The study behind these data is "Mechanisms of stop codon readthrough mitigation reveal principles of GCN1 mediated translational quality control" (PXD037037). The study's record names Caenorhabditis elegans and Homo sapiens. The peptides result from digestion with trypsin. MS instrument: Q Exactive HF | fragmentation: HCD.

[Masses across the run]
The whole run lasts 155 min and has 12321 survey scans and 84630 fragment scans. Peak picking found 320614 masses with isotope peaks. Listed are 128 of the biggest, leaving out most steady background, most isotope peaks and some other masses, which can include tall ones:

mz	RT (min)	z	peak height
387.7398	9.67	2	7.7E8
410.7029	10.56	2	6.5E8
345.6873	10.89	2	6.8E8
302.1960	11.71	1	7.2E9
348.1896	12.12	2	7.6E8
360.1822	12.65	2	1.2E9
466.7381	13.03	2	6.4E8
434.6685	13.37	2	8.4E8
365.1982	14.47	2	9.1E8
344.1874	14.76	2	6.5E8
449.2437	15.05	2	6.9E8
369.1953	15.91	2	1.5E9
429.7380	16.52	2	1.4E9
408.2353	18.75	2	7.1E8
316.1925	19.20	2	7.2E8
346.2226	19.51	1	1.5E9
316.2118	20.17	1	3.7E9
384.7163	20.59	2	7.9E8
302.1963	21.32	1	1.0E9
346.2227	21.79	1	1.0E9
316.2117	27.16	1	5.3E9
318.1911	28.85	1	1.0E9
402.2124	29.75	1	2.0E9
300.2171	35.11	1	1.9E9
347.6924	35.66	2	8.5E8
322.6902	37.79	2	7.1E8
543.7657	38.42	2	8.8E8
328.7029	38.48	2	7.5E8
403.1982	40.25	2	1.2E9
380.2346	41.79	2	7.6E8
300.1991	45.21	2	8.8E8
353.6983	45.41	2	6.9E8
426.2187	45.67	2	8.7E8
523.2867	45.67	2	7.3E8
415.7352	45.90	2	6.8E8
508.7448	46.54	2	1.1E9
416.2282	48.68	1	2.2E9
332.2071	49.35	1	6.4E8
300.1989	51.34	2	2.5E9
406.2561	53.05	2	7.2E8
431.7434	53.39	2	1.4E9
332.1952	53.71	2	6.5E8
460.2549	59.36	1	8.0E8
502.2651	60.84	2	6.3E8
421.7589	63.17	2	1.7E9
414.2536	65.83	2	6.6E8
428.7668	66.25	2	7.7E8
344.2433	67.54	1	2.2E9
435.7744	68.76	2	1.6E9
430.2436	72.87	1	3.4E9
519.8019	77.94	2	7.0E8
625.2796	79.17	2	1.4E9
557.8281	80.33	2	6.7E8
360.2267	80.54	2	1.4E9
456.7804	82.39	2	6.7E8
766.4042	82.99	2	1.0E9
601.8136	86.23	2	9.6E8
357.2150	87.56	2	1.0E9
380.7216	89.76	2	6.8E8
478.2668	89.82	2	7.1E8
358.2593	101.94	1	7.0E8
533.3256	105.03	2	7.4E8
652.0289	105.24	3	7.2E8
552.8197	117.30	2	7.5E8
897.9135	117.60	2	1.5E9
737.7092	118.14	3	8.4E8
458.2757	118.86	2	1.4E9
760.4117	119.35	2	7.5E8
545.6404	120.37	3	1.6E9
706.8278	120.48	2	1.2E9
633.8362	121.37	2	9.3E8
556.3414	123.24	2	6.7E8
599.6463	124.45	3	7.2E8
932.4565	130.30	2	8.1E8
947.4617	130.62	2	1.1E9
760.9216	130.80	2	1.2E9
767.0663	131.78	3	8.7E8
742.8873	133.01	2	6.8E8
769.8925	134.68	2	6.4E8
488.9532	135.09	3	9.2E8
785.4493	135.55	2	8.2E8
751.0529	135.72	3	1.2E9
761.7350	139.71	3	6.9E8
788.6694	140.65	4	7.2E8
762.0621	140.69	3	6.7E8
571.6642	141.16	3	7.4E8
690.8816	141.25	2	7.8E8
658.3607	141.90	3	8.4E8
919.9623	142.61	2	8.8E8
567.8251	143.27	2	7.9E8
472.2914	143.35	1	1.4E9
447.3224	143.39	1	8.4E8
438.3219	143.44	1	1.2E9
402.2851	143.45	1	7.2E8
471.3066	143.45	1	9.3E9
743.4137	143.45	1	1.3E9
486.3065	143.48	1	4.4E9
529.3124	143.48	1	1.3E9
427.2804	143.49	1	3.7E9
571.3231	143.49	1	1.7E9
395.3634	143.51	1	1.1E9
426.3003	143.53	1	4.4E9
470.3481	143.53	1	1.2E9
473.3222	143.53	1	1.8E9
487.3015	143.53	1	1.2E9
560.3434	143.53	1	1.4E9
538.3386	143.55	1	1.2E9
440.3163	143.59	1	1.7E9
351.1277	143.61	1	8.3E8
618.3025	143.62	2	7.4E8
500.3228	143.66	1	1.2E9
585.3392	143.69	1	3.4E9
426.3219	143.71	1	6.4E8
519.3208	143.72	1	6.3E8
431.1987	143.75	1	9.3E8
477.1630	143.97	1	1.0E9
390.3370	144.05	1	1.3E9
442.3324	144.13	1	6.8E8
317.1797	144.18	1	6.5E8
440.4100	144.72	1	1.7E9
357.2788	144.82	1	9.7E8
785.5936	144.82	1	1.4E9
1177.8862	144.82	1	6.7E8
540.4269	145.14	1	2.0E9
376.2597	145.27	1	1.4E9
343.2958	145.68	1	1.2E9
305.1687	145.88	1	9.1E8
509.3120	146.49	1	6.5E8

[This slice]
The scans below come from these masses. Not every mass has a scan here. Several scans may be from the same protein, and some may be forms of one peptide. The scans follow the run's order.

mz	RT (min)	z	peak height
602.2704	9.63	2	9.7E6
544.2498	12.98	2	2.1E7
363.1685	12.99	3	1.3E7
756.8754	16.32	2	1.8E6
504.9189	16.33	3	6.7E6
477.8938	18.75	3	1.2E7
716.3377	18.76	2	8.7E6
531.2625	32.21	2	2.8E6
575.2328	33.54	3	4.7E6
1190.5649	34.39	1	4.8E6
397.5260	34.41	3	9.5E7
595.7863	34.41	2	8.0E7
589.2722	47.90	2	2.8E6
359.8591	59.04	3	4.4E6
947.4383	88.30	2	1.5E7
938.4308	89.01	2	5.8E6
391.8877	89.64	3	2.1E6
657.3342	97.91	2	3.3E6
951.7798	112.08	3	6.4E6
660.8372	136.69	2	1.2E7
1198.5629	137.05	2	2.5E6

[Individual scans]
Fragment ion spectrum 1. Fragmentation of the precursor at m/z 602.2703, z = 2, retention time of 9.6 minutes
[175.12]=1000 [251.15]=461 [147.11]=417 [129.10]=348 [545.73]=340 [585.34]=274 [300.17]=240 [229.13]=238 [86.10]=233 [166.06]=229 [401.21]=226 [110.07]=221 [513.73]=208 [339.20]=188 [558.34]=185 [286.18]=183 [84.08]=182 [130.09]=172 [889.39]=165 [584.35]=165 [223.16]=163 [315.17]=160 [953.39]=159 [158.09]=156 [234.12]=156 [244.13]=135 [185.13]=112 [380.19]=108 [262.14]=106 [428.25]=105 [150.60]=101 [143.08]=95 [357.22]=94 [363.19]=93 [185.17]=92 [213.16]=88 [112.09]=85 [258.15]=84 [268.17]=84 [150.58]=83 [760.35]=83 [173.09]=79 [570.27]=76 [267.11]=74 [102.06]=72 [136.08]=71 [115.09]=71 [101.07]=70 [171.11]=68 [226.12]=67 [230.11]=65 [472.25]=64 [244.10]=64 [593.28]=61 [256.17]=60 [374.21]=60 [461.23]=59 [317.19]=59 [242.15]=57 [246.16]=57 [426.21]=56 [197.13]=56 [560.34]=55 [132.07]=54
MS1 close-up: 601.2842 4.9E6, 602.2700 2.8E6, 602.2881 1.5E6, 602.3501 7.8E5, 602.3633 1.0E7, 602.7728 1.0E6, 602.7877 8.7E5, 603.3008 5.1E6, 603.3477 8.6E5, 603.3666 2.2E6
Proposed sequence: LHEM[Oxidation]AQDSEK - 99%
Matched peaks: {"Imm-K-NH3": 84.08, "Imm-L/I": 86.10, "Imm-Q": 101.07, "Imm-E": 102.06, "Imm-H": 110.07, "y_1-H2O": 129.10, "y_1-NH3": 130.09, "y_1": 147.11, "a_2": 223.16, "b_2": 251.15, "y_2-H2O": 258.15, "y_3": 363.19, "b_3": 380.19, "y_9-CH4SO++": 513.73, "y_9++": 545.73, "prec-CH4SO++": 570.27, "y_7-CH4SO": 760.35, "y_8-CH4SO": 889.39, "y_8": 953.39}

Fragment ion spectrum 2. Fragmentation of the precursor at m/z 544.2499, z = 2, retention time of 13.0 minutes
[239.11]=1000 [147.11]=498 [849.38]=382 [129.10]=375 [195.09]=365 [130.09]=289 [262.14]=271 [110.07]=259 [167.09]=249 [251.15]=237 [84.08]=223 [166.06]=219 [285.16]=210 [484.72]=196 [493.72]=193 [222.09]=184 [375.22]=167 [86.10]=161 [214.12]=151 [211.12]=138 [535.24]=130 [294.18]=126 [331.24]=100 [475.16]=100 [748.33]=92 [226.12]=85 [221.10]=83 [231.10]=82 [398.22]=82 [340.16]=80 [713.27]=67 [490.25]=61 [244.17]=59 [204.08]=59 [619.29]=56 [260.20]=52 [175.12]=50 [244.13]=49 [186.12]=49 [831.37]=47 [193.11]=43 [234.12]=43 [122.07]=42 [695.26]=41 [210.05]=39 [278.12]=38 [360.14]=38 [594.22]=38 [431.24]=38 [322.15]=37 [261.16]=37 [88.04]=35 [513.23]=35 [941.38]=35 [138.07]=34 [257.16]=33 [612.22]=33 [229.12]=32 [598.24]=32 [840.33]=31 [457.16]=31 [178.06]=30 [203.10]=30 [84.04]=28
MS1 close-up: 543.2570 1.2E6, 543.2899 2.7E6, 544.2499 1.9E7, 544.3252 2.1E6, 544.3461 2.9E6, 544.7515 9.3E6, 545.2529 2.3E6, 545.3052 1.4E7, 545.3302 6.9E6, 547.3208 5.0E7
Proposed sequence: THTEEDLDK - 99%
Matched peaks: {"Imm-E-H2O": 84.04, "Imm-K-NH3": 84.08, "Imm-L/I": 86.10, "Imm-D": 88.04, "Imm-H": 110.07, "y_1-H2O": 129.10, "y_1-NH3": 130.09, "y_1": 147.11, "int(TE-CO)": 203.10, "a_2": 211.12, "b_2-H2O": 221.10, "int(DL)": 229.12, "int(TE)": 231.10, "b_2": 239.11, "y_2-H2O": 244.13, "y_2": 262.14, "b_3-H2O": 322.15, "b_3": 340.16, "int(TEE)": 360.14, "y_3": 375.22, "int(TEED)": 475.16, "y_8-H2O++": 484.72, "y_4": 490.25, "y_8++": 493.72, "prec-H2O++": 535.24, "b_5": 598.24, "y_5": 619.29, "b_6-H2O": 695.26, "b_6": 713.27, "y_6": 748.33, "y_7-H2O": 831.37, "y_7": 849.38, "b_8": 941.38}

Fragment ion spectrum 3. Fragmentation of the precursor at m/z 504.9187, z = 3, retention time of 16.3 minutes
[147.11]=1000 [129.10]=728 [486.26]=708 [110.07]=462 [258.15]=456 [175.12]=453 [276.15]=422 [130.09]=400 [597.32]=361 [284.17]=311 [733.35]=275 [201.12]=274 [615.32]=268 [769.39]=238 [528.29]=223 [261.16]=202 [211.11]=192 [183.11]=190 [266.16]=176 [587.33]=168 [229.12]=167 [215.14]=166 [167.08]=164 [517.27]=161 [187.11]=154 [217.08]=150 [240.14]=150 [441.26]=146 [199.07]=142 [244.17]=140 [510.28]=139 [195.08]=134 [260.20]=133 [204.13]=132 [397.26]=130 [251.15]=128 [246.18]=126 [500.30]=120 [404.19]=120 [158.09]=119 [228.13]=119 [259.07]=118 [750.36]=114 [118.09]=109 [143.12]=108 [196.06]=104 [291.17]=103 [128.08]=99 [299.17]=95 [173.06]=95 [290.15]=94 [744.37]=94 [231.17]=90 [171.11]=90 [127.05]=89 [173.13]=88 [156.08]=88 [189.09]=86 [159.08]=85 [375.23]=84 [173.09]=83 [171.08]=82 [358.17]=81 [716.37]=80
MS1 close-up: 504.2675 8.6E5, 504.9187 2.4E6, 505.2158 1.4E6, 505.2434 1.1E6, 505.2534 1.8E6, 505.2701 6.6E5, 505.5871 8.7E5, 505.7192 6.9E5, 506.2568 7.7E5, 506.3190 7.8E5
Proposed sequence: IRGGGSSEGDAELHK - 99%
Matched peaks: {"Imm-H": 110.07, "y_1-H2O": 129.10, "y_1-NH3": 130.09, "y_1": 147.11, "y_2-H2O": 266.16, "y_2": 284.17, "y_5++": 299.17, "y_3": 397.26, "b_5": 441.26, "a_6": 500.30, "b_6-H2O": 510.28, "b_6": 528.29, "a_7": 587.33, "b_7": 615.32, "a_8": 716.37, "b_8": 744.37, "y_7": 769.39}

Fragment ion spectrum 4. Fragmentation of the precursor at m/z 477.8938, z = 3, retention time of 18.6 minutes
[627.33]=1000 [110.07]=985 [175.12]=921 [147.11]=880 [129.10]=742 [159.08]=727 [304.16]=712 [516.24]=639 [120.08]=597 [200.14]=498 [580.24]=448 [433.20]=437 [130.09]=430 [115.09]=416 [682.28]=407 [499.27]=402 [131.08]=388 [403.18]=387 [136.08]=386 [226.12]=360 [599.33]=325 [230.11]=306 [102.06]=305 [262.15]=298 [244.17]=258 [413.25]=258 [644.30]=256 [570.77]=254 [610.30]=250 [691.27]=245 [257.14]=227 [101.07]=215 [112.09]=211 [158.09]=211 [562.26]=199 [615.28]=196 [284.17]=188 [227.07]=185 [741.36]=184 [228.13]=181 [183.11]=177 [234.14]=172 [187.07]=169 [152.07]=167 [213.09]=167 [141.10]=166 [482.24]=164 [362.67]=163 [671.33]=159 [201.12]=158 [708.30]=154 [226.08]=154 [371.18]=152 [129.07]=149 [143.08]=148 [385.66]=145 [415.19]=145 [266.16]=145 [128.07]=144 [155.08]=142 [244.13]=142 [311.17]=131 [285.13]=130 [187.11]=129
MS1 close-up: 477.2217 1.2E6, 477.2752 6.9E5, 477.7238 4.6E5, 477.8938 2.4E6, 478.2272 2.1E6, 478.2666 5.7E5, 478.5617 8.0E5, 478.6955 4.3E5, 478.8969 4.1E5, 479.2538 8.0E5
Proposed sequence: NLRDQPQM[Oxidation]EER - 99%
Matched peaks: {"Imm-Q": 101.07, "Imm-E": 102.06, "Imm-R-NH3": 112.09, "y_1-NH3": 158.09, "y_1": 175.12, "a_2": 200.14, "b_2": 228.13, "y_2": 304.16, "y_6-CH4SO++": 371.18, "y_6++": 403.18, "y_3-H2O": 415.19, "y_3": 433.20, "b_4-NH3": 482.24, "b_4": 499.27, "y_4": 580.24, "a_5": 599.33, "b_5-NH3": 610.30, "b_5": 627.33, "y_5-CH4SO": 644.30, "y_5-NH3": 691.27, "y_5": 708.30}

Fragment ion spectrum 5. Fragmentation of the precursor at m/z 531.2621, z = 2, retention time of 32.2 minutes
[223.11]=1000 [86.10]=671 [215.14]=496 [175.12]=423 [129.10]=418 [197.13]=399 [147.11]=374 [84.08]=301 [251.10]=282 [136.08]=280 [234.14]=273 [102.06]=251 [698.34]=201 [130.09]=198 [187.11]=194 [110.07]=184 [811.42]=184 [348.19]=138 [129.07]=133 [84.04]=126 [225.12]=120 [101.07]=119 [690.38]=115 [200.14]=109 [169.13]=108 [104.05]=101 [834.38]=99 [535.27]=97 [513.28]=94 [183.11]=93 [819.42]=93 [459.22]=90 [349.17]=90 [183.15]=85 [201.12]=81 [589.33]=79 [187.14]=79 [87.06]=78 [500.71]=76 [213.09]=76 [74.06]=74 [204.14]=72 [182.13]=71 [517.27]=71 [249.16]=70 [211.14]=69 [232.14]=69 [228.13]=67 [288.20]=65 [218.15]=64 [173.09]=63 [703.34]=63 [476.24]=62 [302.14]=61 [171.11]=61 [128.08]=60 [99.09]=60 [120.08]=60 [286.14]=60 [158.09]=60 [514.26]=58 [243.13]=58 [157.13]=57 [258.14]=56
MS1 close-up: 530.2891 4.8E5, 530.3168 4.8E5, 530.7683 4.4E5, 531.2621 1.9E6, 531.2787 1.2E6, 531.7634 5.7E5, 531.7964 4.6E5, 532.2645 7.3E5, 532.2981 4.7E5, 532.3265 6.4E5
Proposed sequence: SYLYK[Carboxymethyl]DSK - 75%
Matched peaks: {"Imm-K-NH3": 84.08, "Imm-L/I": 86.10, "y_1-H2O": 129.10, "y_1-NH3": 130.09, "Imm-Y": 136.08, "y_1": 147.11, "a_2": 223.11, "y_2": 234.14, "b_2": 251.10, "y_3": 349.17, "y_4": 535.27, "y_5": 698.34, "y_6": 811.42}

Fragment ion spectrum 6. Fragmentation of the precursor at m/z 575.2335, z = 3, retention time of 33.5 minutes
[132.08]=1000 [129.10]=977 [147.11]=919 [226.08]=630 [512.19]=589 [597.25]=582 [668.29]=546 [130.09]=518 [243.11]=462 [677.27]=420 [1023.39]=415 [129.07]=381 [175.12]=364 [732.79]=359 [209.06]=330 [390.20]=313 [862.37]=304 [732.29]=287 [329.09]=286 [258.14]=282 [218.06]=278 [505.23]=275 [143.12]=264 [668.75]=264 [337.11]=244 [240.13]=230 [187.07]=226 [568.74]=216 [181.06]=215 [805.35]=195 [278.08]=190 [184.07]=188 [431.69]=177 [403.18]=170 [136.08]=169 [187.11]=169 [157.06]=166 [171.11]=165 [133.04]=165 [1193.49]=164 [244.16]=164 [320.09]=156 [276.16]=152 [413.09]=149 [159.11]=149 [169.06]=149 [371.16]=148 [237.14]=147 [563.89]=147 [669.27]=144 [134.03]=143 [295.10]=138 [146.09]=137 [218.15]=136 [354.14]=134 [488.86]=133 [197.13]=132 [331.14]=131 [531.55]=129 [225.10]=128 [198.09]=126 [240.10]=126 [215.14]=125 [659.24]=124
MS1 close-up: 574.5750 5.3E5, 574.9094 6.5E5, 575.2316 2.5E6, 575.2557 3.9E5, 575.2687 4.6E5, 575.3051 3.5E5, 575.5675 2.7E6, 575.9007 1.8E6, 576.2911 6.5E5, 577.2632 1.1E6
Proposed sequence: no reliable match

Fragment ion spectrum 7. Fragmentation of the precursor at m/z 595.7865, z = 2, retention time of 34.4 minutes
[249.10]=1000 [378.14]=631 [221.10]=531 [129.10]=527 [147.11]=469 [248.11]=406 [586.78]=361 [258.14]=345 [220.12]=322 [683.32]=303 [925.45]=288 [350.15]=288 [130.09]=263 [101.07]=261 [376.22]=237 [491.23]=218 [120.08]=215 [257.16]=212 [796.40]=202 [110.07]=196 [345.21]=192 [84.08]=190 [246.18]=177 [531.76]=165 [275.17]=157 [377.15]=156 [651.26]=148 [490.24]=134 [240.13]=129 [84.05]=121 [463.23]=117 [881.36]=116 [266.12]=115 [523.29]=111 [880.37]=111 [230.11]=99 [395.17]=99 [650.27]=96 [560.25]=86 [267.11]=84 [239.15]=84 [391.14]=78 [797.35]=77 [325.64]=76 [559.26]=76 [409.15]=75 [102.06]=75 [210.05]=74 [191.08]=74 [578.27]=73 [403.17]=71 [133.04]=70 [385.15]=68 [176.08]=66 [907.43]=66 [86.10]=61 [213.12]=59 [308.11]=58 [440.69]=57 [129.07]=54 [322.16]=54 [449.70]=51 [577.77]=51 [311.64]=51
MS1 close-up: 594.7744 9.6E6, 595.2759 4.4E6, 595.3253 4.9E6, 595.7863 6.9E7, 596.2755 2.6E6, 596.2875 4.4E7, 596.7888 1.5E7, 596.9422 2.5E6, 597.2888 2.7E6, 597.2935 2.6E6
Proposed sequence: QHEIC[Carbamidomethyl]FTQK - 99%
Matched peaks: {"Imm-E-H2O": 84.05, "Imm-K-NH3": 84.08, "Imm-L/I": 86.10, "a_1": 101.07, "Imm-E": 102.06, "Imm-H": 110.07, "Imm-F": 120.08, "y_1-H2O": 129.10, "y_1-NH3": 130.09, "Imm-C(cam)": 133.04, "y_1": 147.11, "int(TQ)": 230.11, "b_2-H2O": 248.11, "b_2-NH3": 249.10, "y_2-H2O": 257.16, "y_2-NH3": 258.14, "b_2": 266.12, "int(HE)": 267.11, "y_2": 275.17, "int(C[Carbamidomethyl]F)": 308.11, "b_5-H2O++": 325.64, "y_3": 376.22, "b_3-H2O": 377.15, "b_3-NH3": 378.14, "int(EIC[Carbamidomethyl]-H2O)": 385.15, "int(C[Carbamidomethyl]FT-H2O)": 391.14, "b_3": 395.17, "int(EIC[Carbamidomethyl])": 403.17, "int(C[Carbamidomethyl]FT)": 409.15, "b_7-H2O++": 449.70, "y_7++": 463.23, "b_4-H2O": 490.24, "b_4-NH3": 491.23, "y_4": 523.29, "y_8++": 531.76, "prec-H2O++": 586.78, "b_5-H2O": 650.27, "b_5-NH3": 651.26, "y_5": 683.32, "y_6": 796.40, "b_6-H2O": 797.35, "y_7-H2O": 907.43, "y_7": 925.45}

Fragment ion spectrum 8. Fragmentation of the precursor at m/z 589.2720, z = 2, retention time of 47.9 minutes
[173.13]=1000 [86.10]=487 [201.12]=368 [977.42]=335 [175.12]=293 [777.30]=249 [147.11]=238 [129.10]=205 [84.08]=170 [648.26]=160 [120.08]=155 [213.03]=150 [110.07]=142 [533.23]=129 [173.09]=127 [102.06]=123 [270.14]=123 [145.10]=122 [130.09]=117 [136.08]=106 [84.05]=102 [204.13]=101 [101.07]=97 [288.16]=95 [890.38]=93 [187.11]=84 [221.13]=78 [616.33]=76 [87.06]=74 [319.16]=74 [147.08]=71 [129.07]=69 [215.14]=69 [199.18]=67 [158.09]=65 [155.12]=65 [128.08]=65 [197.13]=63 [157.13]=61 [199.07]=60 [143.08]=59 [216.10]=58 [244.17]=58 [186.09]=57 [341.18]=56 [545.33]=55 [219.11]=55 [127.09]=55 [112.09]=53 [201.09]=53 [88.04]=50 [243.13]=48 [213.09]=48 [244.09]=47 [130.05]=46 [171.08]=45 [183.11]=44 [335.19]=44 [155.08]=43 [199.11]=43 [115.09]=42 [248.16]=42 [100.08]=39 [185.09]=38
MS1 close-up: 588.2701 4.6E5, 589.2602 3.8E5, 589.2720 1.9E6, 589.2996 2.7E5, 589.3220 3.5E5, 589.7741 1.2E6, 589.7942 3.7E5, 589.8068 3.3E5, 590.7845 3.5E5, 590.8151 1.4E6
Proposed sequence: SLSLEDENDR - 99%
Matched peaks: {"Imm-E-H2O": 84.05, "Imm-L/I": 86.10, "Imm-N": 87.06, "Imm-D": 88.04, "Imm-E": 102.06, "Imm-R-NH3": 112.09, "y_1-NH3": 158.09, "a_2": 173.13, "y_1": 175.12, "b_2-H2O": 183.11, "b_2": 201.12, "int(LE-CO)": 215.14, "int(EN-CO)": 216.10, "int(LE)": 243.13, "int(EN)": 244.09, "b_3-H2O": 270.14, "b_3": 288.16, "y_4": 533.23, "y_5": 648.26, "y_6": 777.30, "y_7": 890.38, "y_8": 977.42}

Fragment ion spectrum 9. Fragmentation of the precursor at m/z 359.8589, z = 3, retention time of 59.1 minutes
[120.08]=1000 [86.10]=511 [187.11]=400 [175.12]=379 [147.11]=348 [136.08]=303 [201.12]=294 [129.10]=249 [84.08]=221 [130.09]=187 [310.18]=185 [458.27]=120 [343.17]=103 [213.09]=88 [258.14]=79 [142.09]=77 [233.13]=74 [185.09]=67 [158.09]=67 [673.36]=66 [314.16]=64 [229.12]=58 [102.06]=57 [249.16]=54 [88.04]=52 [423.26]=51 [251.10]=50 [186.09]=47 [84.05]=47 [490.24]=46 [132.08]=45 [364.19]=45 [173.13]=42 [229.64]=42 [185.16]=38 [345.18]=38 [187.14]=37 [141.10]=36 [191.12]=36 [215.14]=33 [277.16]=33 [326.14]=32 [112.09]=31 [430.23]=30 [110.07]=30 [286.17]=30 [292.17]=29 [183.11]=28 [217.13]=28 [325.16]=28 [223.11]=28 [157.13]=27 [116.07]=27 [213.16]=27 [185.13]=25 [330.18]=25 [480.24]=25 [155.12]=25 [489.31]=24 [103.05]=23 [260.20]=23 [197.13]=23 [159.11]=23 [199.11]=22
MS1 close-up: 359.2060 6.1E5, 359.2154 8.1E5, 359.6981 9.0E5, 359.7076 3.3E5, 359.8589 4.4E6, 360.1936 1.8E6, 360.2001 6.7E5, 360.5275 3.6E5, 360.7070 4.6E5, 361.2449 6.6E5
Proposed sequence: FAK[Carboxymethyl]SYLYK - 75%
Matched peaks: {"Imm-K-NH3": 84.08, "Imm-L/I": 86.10, "Imm-F": 120.08, "y_1-H2O": 129.10, "y_1-NH3": 130.09, "Imm-Y": 136.08, "y_1": 147.11, "a_2": 191.12, "int(SY-CO)": 223.11, "int(YL-CO)": 249.16, "int(SY)": 251.10, "int(AK[Carboxymethyl])": 258.14, "int(YL)": 277.16, "y_2-H2O": 292.17, "y_2": 310.18, "int(AK[Carboxymethyl]S)": 345.18, "int(SYL)": 364.19, "y_3": 423.26, "y_6++": 430.23, "y_5": 673.36}

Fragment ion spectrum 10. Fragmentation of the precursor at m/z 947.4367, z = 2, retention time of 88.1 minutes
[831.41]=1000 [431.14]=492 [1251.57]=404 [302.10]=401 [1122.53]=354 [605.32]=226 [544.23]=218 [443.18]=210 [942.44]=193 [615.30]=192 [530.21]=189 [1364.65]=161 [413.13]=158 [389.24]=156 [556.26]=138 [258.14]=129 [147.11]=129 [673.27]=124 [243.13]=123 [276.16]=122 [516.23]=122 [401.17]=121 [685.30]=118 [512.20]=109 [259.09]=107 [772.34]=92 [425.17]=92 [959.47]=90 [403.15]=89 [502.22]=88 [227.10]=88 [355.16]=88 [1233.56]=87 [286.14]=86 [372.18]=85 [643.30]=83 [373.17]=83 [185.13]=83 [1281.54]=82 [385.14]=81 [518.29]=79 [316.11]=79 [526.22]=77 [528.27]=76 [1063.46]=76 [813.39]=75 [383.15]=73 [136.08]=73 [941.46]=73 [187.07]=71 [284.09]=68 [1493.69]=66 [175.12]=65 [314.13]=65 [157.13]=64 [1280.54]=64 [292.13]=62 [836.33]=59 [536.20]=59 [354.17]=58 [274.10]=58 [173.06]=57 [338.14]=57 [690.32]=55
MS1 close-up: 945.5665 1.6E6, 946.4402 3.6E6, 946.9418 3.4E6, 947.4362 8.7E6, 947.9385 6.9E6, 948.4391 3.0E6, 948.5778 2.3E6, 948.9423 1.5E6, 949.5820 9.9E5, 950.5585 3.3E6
Proposed sequence: VN[Deamidated]GEEIEYQPESEIEK - 98%
Matched peaks: {"Imm-Y": 136.08, "y_1": 147.11, "int(N[Deamidated]G)": 173.06, "int(GE)": 187.07, "int(PE)": 227.10, "int(EI)": 243.13, "y_2-H2O": 258.14, "int(EE)": 259.09, "y_2": 276.16, "int(N[Deamidated]GE-H2O)": 284.09, "int(YQ)": 292.13, "int(N[Deamidated]GE)": 302.10, "int(PES)": 314.13, "int(GEE)": 316.11, "int(EEI-H2O)": 354.17, "int(QPE)": 355.16, "int(EEI)": 372.18, "a_4": 373.17, "y_3": 389.24, "b_4": 401.17, "int(N[Deamidated]GEE)": 431.14, "int(PESE)": 443.18, "a_5": 502.22, "b_5-H2O": 512.20, "y_4": 518.29, "b_5": 530.21, "int(PESEI)": 556.26, "y_5": 605.32, "a_6": 615.30, "b_6": 643.30, "int(PESEIE)": 685.30, "b_7": 772.34, "y_7-H2O": 813.39, "y_7": 831.41, "y_8-H2O": 941.46, "y_8-NH3": 942.44, "y_8": 959.47, "b_9": 1063.46, "y_9": 1122.53, "y_10-H2O": 1233.56, "y_10": 1251.57, "y_11": 1364.65, "y_12": 1493.69}

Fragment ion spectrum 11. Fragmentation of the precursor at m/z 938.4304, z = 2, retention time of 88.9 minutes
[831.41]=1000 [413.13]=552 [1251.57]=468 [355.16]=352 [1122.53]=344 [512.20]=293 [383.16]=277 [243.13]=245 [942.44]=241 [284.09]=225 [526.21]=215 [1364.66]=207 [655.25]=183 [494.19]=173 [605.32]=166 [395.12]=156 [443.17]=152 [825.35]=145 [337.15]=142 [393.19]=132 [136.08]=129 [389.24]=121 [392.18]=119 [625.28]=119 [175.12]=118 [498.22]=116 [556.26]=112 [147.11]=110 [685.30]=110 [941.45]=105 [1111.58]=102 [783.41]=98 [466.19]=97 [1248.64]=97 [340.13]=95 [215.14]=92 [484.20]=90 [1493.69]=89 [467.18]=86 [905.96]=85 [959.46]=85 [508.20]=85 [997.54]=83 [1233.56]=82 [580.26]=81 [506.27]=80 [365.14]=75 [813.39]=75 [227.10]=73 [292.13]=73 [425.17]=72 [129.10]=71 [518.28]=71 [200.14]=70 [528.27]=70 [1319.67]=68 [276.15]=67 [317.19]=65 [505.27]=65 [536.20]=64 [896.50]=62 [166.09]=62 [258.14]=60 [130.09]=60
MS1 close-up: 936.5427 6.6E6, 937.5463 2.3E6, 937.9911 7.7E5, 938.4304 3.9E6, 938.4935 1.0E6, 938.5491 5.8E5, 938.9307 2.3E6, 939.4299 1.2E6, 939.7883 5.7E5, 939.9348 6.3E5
Against scan 10, this peptide measures about 18.01 Da lighter. Recurring here: scan 10's y_4, y_5, y_7, y_8, y_9, y_10, y_11 and y_12. Shifted by that mass: that scan's b_4 to 383.16, b_5 to 512.20, b_6 to 625.28.
Proposed sequence: VN[Ammonia-loss]GEEIEYQPESEIEK - 70%
Matched peaks: {"y_1-H2O": 129.10, "y_1-NH3": 130.09, "Imm-Y": 136.08, "y_1": 147.11, "int(EI-CO)": 215.14, "int(PE)": 227.10, "int(EI)": 243.13, "y_2-H2O": 258.14, "y_2": 276.15, "int(N[Ammonia-loss]GE)": 284.09, "int(YQ)": 292.13, "a_4": 355.16, "b_4-H2O": 365.14, "b_4": 383.16, "y_3": 389.24, "int(N[Ammonia-loss]GEE)": 413.13, "int(PESE)": 443.17, "a_5": 484.20, "b_5-H2O": 494.19, "b_5": 512.20, "y_4": 518.28, "int(PESEI)": 556.26, "y_5": 605.32, "b_6": 625.28, "int(PESEIE)": 685.30, "y_7": 831.41, "y_8-H2O": 941.45, "y_8-NH3": 942.44, "y_8": 959.46, "y_9": 1122.53, "y_10-H2O": 1233.56, "y_10": 1251.57, "y_11": 1364.66, "y_12": 1493.69}

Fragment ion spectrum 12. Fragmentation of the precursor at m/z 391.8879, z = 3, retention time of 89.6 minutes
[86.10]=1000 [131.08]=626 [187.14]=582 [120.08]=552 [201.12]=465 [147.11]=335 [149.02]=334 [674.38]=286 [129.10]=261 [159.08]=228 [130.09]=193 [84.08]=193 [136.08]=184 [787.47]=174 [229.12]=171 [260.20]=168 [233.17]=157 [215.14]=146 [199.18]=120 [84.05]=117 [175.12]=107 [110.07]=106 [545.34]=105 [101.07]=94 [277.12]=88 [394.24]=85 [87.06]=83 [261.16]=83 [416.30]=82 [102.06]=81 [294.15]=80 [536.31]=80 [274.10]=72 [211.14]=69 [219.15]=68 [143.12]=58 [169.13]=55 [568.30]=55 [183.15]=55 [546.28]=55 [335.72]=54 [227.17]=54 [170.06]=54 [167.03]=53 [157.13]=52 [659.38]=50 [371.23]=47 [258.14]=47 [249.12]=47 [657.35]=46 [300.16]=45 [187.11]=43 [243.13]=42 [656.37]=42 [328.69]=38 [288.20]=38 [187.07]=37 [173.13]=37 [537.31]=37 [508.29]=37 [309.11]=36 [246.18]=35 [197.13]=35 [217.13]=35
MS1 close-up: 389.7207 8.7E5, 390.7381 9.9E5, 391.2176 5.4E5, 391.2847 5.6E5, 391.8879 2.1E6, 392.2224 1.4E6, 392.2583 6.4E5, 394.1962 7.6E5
Proposed sequence: SADLLEELRK - 98%
Matched peaks: {"Imm-E-H2O": 84.05, "Imm-K-NH3": 84.08, "Imm-L/I": 86.10, "Imm-E": 102.06, "y_1-H2O": 129.10, "y_1-NH3": 130.09, "a_2": 131.08, "y_1": 147.11, "b_2": 159.08, "b_3": 274.10, "int(ADL)": 300.16, "y_5-H2O++": 328.69, "y_6++": 394.24, "y_3": 416.30, "y_8++": 508.29, "y_4": 545.34, "y_5-H2O": 656.37, "y_5-NH3": 657.35, "y_5": 674.38, "y_6": 787.47}

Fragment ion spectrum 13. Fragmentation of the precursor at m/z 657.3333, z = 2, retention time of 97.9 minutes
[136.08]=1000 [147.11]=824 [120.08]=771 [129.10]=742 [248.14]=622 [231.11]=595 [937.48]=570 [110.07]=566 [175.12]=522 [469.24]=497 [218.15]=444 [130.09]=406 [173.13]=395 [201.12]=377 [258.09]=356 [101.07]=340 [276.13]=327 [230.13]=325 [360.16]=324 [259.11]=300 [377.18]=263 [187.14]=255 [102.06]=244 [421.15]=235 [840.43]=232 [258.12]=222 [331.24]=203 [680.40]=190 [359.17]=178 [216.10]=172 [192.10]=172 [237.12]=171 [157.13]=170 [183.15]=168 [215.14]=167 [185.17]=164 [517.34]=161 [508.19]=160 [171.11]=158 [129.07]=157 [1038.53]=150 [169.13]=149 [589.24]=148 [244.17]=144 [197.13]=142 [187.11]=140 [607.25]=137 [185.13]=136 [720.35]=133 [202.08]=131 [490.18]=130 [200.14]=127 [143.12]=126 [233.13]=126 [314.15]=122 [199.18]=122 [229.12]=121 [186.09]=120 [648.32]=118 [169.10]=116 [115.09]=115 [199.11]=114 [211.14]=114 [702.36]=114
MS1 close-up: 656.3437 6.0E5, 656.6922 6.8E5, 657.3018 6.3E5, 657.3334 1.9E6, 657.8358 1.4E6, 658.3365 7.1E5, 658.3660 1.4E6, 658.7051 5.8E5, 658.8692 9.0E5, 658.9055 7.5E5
Proposed sequence: QFTPC[Carbamidomethyl]YSVLAK - 99%
Matched peaks: {"a_1": 101.07, "Imm-F": 120.08, "y_1-H2O": 129.10, "y_1-NH3": 130.09, "Imm-Y": 136.08, "y_1": 147.11, "int(LA-CO)": 157.13, "int(SV-H2O)": 169.10, "int(TP-CO)": 171.11, "int(LA)": 185.13, "int(SV)": 187.11, "int(TP)": 199.11, "y_2-H2O": 200.14, "y_2-NH3": 201.12, "y_2": 218.15, "a_2": 248.14, "int(PC[Carbamidomethyl])": 258.09, "b_2-H2O": 258.12, "b_2-NH3": 259.11, "b_2": 276.13, "y_3": 331.24, "b_3-H2O": 359.17, "b_3-NH3": 360.16, "b_3": 377.18, "int(PC[Carbamidomethyl]Y)": 421.15, "y_8++": 469.24, "int(PC[Carbamidomethyl]YS)": 508.19, "y_5": 517.34, "int(PC[Carbamidomethyl]YSV)": 607.25, "prec-H2O++": 648.32, "y_6": 680.40, "y_7": 840.43, "y_8": 937.48, "y_9": 1038.53}

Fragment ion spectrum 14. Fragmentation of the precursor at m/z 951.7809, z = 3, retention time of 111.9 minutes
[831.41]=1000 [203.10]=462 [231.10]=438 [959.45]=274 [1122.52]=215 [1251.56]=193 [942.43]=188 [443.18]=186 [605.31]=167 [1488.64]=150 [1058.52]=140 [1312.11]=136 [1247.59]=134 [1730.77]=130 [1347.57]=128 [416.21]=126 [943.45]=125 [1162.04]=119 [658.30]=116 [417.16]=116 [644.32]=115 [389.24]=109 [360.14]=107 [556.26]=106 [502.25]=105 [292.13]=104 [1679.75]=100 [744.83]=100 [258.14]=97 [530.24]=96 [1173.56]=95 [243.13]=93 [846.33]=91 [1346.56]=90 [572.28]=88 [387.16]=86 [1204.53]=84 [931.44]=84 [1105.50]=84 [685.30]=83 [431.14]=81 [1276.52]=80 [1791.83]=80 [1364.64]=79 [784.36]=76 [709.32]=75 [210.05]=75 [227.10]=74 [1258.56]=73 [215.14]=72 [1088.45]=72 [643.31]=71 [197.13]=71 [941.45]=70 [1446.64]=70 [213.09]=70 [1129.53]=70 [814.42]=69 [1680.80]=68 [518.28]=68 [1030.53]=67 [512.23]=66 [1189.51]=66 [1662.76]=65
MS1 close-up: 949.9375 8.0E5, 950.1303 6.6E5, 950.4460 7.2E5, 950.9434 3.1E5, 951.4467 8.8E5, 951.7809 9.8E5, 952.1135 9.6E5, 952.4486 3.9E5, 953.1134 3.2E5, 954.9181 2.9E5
Proposed sequence: TEEGLIC[Carbamidomethyl]RVN[Deamidated]GEEIEYQPESEIEK selected as M+1 - 90%
Matched peaks: {"a_2": 203.10, "b_2-H2O": 213.09, "int(EI-CO)": 215.14, "int(PE)": 227.10, "b_2": 231.10, "int(EI)": 243.13, "y_2-H2O": 258.14, "int(YQ)": 292.13, "b_3": 360.14, "y_3": 389.24, "y_7++": 416.21, "b_4": 417.16, "int(PESE)": 443.18, "a_5": 502.25, "b_5-H2O": 512.23, "y_4": 518.28, "b_5": 530.24, "int(PESEI)": 556.26, "y_5": 605.31, "int(PESEIE)": 685.30, "b_13++": 744.83, "y_7": 831.41, "b_8-H2O": 941.45, "b_8-NH3": 942.43, "b_8": 959.45, "a_9": 1030.53, "b_9": 1058.52, "y_18++": 1105.50, "y_9": 1122.52, "y_19++": 1162.04, "b_10": 1173.56, "y_10": 1251.56, "y_11": 1364.64, "b_13": 1488.64, "y_14-NH3": 1662.76, "y_14": 1679.75, "b_15": 1730.77}

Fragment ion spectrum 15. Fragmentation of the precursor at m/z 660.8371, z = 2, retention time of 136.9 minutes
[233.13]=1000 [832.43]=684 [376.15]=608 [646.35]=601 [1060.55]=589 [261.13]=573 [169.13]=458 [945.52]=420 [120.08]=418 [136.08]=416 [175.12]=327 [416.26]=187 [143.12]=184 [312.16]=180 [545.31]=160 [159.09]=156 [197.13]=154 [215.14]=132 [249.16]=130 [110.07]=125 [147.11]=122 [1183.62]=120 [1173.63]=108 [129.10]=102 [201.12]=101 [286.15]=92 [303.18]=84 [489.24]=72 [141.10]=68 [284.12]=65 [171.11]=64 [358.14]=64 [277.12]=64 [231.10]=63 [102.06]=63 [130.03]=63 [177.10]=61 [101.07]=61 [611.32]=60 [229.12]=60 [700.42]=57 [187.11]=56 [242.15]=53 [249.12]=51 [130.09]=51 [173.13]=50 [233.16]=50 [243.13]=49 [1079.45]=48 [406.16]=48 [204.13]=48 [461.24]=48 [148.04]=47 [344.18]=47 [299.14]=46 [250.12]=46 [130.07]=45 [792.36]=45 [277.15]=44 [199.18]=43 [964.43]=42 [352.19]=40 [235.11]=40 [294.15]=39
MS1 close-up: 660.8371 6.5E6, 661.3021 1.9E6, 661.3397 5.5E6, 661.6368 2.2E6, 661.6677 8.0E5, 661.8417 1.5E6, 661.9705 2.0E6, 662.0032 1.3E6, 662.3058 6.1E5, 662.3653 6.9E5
Proposed sequence: M[Oxidation]LDLWTELQR - 99%
Matched peaks: {"Imm-Q": 101.07, "Imm-E": 102.06, "Imm-W": 159.09, "y_1": 175.12, "b_2-CH4SO": 197.13, "int(LD-CO)": 201.12, "int(EL-CO)": 215.14, "int(LD)": 229.12, "int(TE)": 231.10, "a_2": 233.13, "int(LQ)": 242.15, "int(EL)": 243.13, "b_2": 261.13, "y_2-NH3": 286.15, "y_2": 303.18, "b_3-CH4SO": 312.16, "int(TEL)": 344.18, "b_3-H2O": 358.14, "b_3": 376.15, "y_3": 416.26, "a_4": 461.24, "b_4": 489.24, "y_4": 545.31, "y_5": 646.35, "y_6": 832.43, "y_7": 945.52, "y_8": 1060.55, "y_9": 1173.63}

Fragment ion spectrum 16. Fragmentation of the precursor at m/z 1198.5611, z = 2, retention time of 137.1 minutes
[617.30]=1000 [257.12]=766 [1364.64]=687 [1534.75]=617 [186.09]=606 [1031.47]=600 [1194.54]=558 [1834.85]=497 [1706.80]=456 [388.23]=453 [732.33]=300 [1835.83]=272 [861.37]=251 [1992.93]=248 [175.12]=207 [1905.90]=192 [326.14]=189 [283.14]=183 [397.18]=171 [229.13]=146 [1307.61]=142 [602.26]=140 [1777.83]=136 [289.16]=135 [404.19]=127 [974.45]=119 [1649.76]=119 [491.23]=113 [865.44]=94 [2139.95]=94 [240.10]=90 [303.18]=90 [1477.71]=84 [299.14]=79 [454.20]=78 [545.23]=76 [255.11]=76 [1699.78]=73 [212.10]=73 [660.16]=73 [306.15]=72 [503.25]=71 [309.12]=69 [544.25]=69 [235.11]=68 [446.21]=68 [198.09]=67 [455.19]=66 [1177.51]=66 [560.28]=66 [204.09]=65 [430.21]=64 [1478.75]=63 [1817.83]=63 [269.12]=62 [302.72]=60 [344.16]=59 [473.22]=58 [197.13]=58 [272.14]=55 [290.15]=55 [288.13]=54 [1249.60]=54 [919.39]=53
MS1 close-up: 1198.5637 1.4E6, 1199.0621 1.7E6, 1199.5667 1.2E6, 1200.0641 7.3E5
Proposed sequence: NAAFSAGAGDGLGLYGLEDGGDVNR - 99%
Matched peaks: {"y_1": 175.12, "b_2": 186.09, "a_3": 229.13, "int(FS)": 235.11, "b_3-NH3": 240.10, "b_3": 257.12, "y_2-NH3": 272.14, "int(AFS-H2O)": 288.13, "y_2": 289.16, "int(AAF)": 290.15, "int(AFS)": 306.15, "y_3": 388.23, "b_4": 404.19, "b_5-H2O": 473.22, "b_5": 491.23, "y_4": 503.25, "b_6-H2O": 544.25, "b_6-NH3": 545.23, "y_5": 560.28, "b_7-NH3": 602.26, "y_6": 617.30, "y_7": 732.33, "y_8": 861.37, "b_11": 919.39, "y_9": 974.45, "y_10": 1031.47, "y_11-NH3": 1177.51, "y_11": 1194.54, "y_12": 1307.61, "y_13": 1364.64, "y_14": 1477.71, "y_15": 1534.75, "y_16": 1649.76, "y_17": 1706.80, "y_18": 1777.83, "y_19-NH3": 1817.83, "y_19": 1834.85, "y_20": 1905.90, "y_21": 1992.93}

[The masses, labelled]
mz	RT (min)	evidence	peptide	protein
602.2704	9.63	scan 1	LHEM[Oxidation]AQDSEK	lfi-1
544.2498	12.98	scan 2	THTEEDLDK	lfi-1
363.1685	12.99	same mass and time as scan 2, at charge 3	THTEEDLDK	lfi-1
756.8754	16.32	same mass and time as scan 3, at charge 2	IRGGGSSEGDAELHK	lfi-1
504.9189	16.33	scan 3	IRGGGSSEGDAELHK	lfi-1
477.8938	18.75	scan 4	NLRDQPQM[Oxidation]EER	vit-6
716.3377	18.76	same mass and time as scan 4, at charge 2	NLRDQPQM[Oxidation]EER	vit-6
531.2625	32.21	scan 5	SYLYK[Carboxymethyl]DSK (uncertain)	vit-6, if the peptide is right
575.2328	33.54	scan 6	unknown	-
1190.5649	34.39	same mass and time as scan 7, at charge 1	QHEIC[Carbamidomethyl]FTQK	vit-6
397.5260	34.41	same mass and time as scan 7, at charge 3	QHEIC[Carbamidomethyl]FTQK	vit-6
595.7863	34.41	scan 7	QHEIC[Carbamidomethyl]FTQK	vit-6
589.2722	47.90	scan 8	SLSLEDENDR	lfi-1
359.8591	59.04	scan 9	FAK[Carboxymethyl]SYLYK (uncertain)	vit-6, if the peptide is right
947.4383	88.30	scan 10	VN[Deamidated]GEEIEYQPESEIEK	vit-6
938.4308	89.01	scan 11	VN[Ammonia-loss]GEEIEYQPESEIEK (uncertain)	vit-6, if the peptide is right
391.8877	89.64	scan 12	SADLLEELRK	lfi-1
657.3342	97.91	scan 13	QFTPC[Carbamidomethyl]YSVLAK	vit-6
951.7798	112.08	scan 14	TEEGLIC[Carbamidomethyl]RVN[Deamidated]GEEIEYQPESEIEK selected as M+1	vit-6
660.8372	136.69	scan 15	M[Oxidation]LDLWTELQR	lfi-1
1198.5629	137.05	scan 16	NAAFSAGAGDGLGLYGLEDGGDVNR	lfi-1

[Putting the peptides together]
- Scans 1, 2, 3, 8, 12, 15 and 16: 7 peptides of Rootletin-like coiled-coil domain-containing protein (lfi-1, H2L0I4). These scans cover residues 345-354, 391-400, 410-418, 436-460, 487-511 and 562-571 of its 2392 residues.
- Scans 4, 7, 10, 13 and 14: 5 peptides of Vitellogenin-6 (vit-6, P18948). These scans cover residues 1360-1370, 1411-1434, 1565-1573 and 1626-1636 of its 1651 residues. Scans 5, 9 and 11 may belong here too.